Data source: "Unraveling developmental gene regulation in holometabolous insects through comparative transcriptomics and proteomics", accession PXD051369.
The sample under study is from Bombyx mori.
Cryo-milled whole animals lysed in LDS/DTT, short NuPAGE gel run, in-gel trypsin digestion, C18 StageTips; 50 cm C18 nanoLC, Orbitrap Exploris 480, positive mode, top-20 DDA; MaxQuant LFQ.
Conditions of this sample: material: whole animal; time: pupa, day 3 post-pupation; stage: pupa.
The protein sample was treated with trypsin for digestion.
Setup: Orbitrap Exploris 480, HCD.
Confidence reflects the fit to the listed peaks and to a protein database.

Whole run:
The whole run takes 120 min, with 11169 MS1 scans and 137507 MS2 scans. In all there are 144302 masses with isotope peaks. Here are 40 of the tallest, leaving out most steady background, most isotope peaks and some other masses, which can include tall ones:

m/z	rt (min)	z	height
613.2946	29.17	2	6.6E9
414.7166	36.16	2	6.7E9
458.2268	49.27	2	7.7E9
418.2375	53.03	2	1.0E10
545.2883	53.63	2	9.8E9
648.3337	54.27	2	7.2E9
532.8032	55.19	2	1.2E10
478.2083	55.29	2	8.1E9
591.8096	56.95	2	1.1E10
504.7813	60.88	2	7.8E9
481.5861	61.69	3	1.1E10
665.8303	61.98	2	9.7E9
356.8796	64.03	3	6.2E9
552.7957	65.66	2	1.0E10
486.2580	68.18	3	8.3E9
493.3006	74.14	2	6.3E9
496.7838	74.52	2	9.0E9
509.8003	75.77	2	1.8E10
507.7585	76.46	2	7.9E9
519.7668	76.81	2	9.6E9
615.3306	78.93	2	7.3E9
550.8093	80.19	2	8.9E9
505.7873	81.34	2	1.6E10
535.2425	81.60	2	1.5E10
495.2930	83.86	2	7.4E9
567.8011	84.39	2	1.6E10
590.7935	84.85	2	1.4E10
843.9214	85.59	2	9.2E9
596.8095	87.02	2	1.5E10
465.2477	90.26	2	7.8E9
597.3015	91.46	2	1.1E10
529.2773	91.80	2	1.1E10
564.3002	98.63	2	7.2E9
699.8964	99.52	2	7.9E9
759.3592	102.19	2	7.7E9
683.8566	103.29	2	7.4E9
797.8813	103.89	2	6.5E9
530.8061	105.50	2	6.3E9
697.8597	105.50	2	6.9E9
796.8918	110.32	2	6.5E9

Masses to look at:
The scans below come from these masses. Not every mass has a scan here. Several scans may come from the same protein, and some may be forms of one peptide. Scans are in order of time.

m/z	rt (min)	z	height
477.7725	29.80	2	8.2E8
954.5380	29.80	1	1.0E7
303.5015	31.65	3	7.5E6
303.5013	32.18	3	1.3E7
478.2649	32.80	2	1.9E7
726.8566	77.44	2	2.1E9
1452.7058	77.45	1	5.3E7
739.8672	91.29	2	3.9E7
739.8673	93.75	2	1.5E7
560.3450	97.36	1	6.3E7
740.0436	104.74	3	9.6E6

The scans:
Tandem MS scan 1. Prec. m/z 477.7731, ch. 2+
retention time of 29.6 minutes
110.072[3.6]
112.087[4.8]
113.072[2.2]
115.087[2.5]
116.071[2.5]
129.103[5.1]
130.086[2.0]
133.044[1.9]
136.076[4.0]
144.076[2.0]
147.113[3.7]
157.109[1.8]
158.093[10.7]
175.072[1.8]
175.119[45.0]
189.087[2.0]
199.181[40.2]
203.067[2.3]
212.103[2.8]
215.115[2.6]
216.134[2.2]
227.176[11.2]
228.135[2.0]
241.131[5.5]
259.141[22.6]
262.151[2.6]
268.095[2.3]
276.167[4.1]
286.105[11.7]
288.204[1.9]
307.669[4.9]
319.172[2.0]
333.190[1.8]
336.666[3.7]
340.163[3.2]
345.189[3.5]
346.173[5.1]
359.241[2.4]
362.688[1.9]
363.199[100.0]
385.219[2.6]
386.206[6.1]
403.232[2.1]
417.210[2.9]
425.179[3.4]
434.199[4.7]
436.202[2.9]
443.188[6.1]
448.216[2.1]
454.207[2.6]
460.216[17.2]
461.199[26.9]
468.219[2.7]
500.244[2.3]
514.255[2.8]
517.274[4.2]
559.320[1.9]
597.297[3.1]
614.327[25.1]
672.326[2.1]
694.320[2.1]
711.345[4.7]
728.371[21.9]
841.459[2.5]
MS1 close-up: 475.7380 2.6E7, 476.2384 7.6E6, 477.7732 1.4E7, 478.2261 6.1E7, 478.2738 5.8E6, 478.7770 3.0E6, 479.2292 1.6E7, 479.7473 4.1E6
Matched peaks: 147.113 y1 +K, 403.232 y3 +QQ, 517.274 y4 +N, 259.141 y4++, 614.327 y5 +P, 307.669 y5++, 728.371 y6 +N, 841.459 y7 +I, 227.176 b2 +LI, 129.103 y1-H2O, 130.086 y1-NH3, 385.219 y3-H2O, 386.206 y3-NH3, 500.244 y4-NH3, 597.297 y5-NH3, 711.345 y6-NH3, 199.181 a2, 340.163 PNQ internal, 454.207 NPNQ internal, 468.219 PNQQ internal
Peptide: LINPNQQK
Certainty: firm
Alternatives: n/a

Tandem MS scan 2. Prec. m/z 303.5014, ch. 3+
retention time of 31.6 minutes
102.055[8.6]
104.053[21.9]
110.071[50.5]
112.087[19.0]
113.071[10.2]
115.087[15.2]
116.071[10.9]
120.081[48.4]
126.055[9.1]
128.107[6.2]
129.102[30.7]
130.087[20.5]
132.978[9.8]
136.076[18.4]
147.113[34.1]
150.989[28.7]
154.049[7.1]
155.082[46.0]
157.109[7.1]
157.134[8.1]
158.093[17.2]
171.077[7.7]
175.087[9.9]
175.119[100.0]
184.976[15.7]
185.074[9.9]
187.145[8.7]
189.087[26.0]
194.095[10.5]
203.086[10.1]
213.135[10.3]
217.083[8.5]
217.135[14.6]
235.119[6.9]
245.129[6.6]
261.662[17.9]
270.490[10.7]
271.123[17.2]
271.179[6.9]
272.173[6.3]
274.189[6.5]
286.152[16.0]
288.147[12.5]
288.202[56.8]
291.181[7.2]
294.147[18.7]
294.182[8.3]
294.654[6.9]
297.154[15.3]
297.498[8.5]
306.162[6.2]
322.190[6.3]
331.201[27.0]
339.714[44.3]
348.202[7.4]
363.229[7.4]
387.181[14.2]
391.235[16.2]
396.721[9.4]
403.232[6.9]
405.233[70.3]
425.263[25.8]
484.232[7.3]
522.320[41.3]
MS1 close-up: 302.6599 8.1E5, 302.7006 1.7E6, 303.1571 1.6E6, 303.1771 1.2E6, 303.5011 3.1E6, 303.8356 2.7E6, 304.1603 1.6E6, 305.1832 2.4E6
Matched peaks: 175.119 y1 +R, 288.202 y2 +L, 425.263 y3 +H, 213.135 y3++, 522.320 y4 +P, 261.662 y4++, 339.714 y5++ +R, 405.233 y6++ +M, 270.490 y6+++, 387.181 b3 +[Acetyl]-GMR, 194.095 b3++, 484.232 b4 +P, 157.109 y1-H2O, 158.093 y1-NH3, 271.179 y2-NH3, 331.201 y5-NH3++, 396.721 y6-NH3++, 203.086 a2, 297.498 p-H2O+++, 235.119 PH internal, 288.147 MR internal, 348.202 PHL internal, 104.053 imm M, 110.071 imm H, 112.087 imm R-NH3
Peptide: [Acetyl]-GMRPHLR
Certainty: good
Alternatives: n/a

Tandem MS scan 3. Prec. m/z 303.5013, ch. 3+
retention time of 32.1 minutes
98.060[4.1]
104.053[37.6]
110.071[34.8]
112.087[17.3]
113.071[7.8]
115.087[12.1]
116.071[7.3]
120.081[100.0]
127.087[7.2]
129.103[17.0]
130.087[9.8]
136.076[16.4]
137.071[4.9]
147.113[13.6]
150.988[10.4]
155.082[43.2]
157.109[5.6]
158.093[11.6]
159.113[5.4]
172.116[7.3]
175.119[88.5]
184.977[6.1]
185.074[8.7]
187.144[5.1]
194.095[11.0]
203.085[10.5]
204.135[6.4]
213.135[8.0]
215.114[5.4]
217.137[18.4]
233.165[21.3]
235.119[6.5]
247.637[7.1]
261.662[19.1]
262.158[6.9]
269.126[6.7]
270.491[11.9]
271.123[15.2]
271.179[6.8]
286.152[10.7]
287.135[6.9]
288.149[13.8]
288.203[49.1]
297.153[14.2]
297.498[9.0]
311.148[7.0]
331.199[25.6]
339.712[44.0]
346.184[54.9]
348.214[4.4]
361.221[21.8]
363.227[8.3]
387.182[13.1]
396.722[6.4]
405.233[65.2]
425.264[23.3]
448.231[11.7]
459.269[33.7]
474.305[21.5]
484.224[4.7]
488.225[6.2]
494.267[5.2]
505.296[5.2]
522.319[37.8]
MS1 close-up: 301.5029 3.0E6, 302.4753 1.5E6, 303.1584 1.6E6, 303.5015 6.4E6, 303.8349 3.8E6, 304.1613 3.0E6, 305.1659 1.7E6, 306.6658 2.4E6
The same precursor as scan 2. The peaks in common include scan 2's y2, y3, y3++, y4, y4++, y5++, y6++ and y6+++.
Matched peaks: 175.119 y1 +R, 288.203 y2 +L, 425.264 y3 +H, 213.135 y3++, 522.319 y4 +P, 261.662 y4++, 339.712 y5++ +R, 405.233 y6++ +M, 270.491 y6+++, 387.182 b3 +[Acetyl]-GMR, 194.095 b3++, 311.148 b5++ +PH, 157.109 y1-H2O, 158.093 y1-NH3, 271.179 y2-NH3, 331.199 y5-NH3++, 396.722 y6-NH3++, 203.085 a2, 297.498 p-H2O+++, 235.119 PH internal, 288.149 MR internal, 104.053 imm M, 110.071 imm H, 112.087 imm R-NH3
Peptide: [Acetyl]-GMRPHLR
Certainty: good
Alternatives: n/a

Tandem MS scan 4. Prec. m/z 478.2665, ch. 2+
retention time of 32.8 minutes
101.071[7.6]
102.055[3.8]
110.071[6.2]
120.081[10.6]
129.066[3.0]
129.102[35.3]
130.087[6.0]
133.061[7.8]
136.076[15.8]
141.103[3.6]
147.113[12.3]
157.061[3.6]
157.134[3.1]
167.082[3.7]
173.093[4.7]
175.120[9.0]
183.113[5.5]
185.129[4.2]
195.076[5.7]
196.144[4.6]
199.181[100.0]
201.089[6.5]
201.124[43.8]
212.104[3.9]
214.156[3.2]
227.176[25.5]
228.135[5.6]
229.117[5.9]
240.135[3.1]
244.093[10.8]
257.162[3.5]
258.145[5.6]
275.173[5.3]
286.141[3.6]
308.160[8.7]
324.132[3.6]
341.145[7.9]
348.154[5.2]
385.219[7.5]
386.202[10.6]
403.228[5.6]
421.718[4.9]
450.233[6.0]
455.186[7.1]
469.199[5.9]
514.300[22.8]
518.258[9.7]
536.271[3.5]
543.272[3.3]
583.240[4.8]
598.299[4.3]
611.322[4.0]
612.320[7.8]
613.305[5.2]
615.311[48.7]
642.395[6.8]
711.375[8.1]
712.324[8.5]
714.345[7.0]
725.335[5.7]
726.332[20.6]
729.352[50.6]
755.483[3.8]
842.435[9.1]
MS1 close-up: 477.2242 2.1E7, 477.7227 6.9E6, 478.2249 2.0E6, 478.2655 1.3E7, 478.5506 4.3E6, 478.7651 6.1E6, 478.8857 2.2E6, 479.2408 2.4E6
Compared with scan 1, this peptide measures about 0.99 Da heavier. The peaks in common include that scan's b2, y1 and y3. Shifted by that mass, divided by the ion's charge: that scan's y4 to 518.258, y5 to 615.311, y5++ to 308.160, y6 to 729.352, y7 to 842.435.
Matched peaks: 147.113 y1 +K, 275.173 y2 +Q, 403.228 y3 +Q, 518.258 y4 +N[Deamidated], 615.311 y5 +P, 308.160 y5++, 729.352 y6 +N, 842.435 y7 +I, 421.718 y7++, 227.176 b2 +LI, 129.102 y1-H2O, 130.087 y1-NH3, 257.162 y2-H2O, 258.145 y2-NH3, 385.219 y3-H2O, 386.202 y3-NH3, 712.324 y6-NH3, 536.271 b5-NH3, 199.181 a2, 212.104 NP internal, 228.135 IN internal, 244.093 N[Deamidated]Q internal, 341.145 PN[Deamidated]Q internal, 455.186 NPN[Deamidated]Q internal, 101.071 imm Q
Peptide: LINPN[Deamidated]QQK
Certainty: firm
Alternatives: n/a

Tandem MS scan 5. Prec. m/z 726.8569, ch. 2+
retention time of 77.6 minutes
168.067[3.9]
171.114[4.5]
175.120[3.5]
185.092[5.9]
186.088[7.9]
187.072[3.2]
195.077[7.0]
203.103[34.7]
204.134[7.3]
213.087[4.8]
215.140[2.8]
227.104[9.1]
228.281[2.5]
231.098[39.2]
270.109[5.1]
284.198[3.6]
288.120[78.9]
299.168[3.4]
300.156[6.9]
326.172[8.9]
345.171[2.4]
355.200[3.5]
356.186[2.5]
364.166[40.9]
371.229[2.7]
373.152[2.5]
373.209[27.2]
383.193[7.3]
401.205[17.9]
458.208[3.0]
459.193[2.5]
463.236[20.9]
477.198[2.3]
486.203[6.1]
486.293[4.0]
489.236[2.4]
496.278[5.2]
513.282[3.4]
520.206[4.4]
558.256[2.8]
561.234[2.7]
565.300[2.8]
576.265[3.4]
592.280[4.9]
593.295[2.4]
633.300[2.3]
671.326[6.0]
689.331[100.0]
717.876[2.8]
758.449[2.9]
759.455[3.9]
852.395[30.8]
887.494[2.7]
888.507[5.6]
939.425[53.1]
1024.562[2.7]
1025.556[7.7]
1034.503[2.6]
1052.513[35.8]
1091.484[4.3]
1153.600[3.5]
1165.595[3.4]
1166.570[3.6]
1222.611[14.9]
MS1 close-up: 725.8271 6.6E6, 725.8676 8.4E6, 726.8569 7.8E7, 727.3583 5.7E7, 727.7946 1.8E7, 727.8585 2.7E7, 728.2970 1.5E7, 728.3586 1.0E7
Matched peaks: 204.134 y2 +GK, 364.166 y3 +C[Carbamidomethyl], 463.236 y4 +V, 592.280 y5 +E, 689.331 y6 +P, 345.171 y6++, 852.395 y7 +Y, 939.425 y8 +S, 1052.513 y9 +L, 1165.595 y10 +L, 1222.611 y11 +G, 231.098 b2 +TE, 288.120 b3 +G, 401.205 b4 +L, 671.326 y6-H2O, 1034.503 y9-H2O, 213.087 b2-H2O, 270.109 b3-H2O, 383.193 b4-H2O, 496.278 b5-H2O, 203.103 a2, 373.209 a4, 171.114 GL internal, 187.072 EG internal, 227.104 PE internal, 284.198 GLL internal, 300.156 EGL internal, 326.172 PEV internal, 371.229 GLLS internal, 477.198 SYPE internal, 486.203 PEVC[Carbamidomethyl] internal, 489.236 YPEV internal
Peptide: TEGLLSYPEVC[Carbamidomethyl]GK
Certainty: firm
Alternatives: n/a

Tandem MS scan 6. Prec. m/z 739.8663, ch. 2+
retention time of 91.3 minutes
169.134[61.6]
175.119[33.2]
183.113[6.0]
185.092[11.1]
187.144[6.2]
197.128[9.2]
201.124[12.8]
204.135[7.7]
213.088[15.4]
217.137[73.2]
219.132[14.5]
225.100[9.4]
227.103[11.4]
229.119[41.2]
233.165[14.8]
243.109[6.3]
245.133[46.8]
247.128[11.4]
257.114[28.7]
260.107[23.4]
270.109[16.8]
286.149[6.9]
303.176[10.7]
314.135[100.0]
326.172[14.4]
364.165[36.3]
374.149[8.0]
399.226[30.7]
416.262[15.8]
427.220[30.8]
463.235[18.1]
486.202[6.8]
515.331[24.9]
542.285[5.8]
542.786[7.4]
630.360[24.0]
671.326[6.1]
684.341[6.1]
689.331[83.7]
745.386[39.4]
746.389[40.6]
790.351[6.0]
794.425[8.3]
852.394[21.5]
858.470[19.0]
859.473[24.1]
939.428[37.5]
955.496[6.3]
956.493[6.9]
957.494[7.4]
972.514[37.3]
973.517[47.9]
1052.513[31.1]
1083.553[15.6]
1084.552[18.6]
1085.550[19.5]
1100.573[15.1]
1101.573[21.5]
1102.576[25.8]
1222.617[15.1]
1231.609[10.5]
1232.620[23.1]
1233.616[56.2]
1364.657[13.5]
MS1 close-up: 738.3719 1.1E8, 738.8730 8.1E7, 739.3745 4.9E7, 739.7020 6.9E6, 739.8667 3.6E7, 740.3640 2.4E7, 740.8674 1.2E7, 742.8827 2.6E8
Relative to scan 5, the neutral mass is about 26.02 Da heavier. Shared peaks include scan 5's y2, y3, y4, y6, y7, y8, y9 and y11. Moved by the same mass: scan 5's b2 to 257.114, b3 to 314.135, b4 to 427.220.
Matched peaks: 204.135 y2 +GK, 364.165 y3 +C[Carbamidomethyl], 463.235 y4 +V, 689.331 y6 +PE, 852.394 y7 +Y, 939.428 y8 +S, 1052.513 y9 +L, 1222.617 y11 +GL, 257.114 b2 +[Delta:H(2)C(2)]-TE, 314.135 b3 +G, 427.220 b4 +L, 671.326 y6-H2O, 229.119 a2, 399.226 a4, 326.172 PEV internal, 486.202 PEVC[Carbamidomethyl] internal
Peptide: [Delta:H(2)C(2)]-TEGLLSYPEVC[Carbamidomethyl]GK
Certainty: good
Alternatives: n/a

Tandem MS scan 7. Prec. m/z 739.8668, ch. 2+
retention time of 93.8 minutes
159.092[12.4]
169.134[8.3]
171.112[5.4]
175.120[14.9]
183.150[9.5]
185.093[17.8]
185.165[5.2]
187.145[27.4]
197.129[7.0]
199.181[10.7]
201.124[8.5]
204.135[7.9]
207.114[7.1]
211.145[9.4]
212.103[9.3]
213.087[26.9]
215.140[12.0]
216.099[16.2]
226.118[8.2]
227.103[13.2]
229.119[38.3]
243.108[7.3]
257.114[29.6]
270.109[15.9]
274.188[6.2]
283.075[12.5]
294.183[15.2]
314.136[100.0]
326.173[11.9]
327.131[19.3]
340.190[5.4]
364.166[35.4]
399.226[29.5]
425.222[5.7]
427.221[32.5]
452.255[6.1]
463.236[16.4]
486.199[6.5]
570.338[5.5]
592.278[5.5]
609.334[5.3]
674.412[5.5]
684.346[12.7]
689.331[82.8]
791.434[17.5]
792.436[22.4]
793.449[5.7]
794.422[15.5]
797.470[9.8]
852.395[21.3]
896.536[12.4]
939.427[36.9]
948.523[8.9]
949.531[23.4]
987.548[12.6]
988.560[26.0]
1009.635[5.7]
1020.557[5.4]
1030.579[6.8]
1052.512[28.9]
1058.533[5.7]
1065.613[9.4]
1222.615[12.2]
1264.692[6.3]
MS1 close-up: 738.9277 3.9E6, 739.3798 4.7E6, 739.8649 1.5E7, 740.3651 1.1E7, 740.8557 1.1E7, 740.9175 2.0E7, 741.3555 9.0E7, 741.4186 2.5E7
The same precursor as scan 6, but 2 min later. Recurring here: scan 6's y2, y3, y4, y6, y7, y8, y9 and y11.
Matched peaks: 204.135 y2 +GK, 364.166 y3 +C[Carbamidomethyl], 463.236 y4 +V, 592.278 y5 +E, 689.331 y6 +P, 852.395 y7 +Y, 939.427 y8 +S, 1052.512 y9 +L, 1222.615 y11 +GL, 257.114 b2 +[Delta:H(2)C(2)]-TE, 314.136 b3 +G, 427.221 b4 +L, 229.119 a2, 399.226 a4, 171.112 GL internal, 201.124 LS internal, 227.103 PE internal, 326.173 PEV internal
Peptide: [Delta:H(2)C(2)]-TEGLLSYPEVC[Carbamidomethyl]GK
Certainty: good
Alternatives: n/a

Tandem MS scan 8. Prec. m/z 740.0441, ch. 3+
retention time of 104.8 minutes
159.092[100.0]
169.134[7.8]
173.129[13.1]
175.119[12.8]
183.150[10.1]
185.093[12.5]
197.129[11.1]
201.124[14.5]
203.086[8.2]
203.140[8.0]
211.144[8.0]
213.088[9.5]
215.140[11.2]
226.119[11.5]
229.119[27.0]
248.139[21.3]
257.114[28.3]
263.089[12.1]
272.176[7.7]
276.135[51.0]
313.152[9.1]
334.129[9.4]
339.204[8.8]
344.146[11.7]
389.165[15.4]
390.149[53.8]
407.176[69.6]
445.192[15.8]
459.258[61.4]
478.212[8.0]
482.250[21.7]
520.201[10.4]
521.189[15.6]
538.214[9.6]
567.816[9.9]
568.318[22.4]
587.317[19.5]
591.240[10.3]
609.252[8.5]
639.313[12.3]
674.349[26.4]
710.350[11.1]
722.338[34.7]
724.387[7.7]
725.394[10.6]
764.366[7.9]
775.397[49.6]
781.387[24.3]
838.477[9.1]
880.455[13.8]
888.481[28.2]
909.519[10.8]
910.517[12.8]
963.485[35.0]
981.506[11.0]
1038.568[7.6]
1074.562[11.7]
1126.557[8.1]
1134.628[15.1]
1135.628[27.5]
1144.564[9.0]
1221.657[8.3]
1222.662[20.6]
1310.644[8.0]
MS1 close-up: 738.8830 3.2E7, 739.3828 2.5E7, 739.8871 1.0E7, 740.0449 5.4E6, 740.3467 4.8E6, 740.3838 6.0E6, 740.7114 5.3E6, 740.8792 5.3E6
Matched peaks: 459.258 y4, 587.317 y6 +GA, 674.349 y7 +S, 775.397 y8 +T, 888.481 y9 +L, 1074.562 y10 +W, 211.144 b2 +PL, 339.204 b3 +Q, 639.313 b6 +NAD, 710.350 b7 +A, 781.387 b8 +A, 880.455 b9 +V, 981.506 b10 +T, 1144.564 b11 +Y, 764.366 b8-NH3, 963.485 b10-H2O, 1126.557 b11-H2O, 183.150 a2, 226.119 GAP internal, 313.152 PSQ internal, 159.092 imm W
Peptide: PLQNADAAVTYWLTSGAPSQK
Certainty: firm
Alternatives: n/a

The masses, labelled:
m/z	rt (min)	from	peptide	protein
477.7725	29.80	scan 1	LINPNQQK	EN03
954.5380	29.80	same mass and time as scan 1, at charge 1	LINPNQQK	EN03
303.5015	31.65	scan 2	[Acetyl]-GMRPHLR	EN03
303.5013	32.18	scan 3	[Acetyl]-GMRPHLR	EN03
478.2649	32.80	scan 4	LINPN[Deamidated]QQK	EN03
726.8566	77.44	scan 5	TEGLLSYPEVC[Carbamidomethyl]GK	EN03
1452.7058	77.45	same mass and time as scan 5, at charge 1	TEGLLSYPEVC[Carbamidomethyl]GK	EN03
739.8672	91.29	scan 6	[Delta:H(2)C(2)]-TEGLLSYPEVC[Carbamidomethyl]GK	EN03
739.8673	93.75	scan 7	[Delta:H(2)C(2)]-TEGLLSYPEVC[Carbamidomethyl]GK	EN03
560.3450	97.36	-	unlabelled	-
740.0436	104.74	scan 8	PLQNADAAVTYWLTSGAPSQK	EN03

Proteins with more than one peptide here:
- Scans 1, 2, 3, 4, 5, 6, 7 and 8: 4 peptides of Chitinase-like protein EN03 (EN03, Q9GV28). These scans cover residues 268-288 and 327-354 of its 433 residues.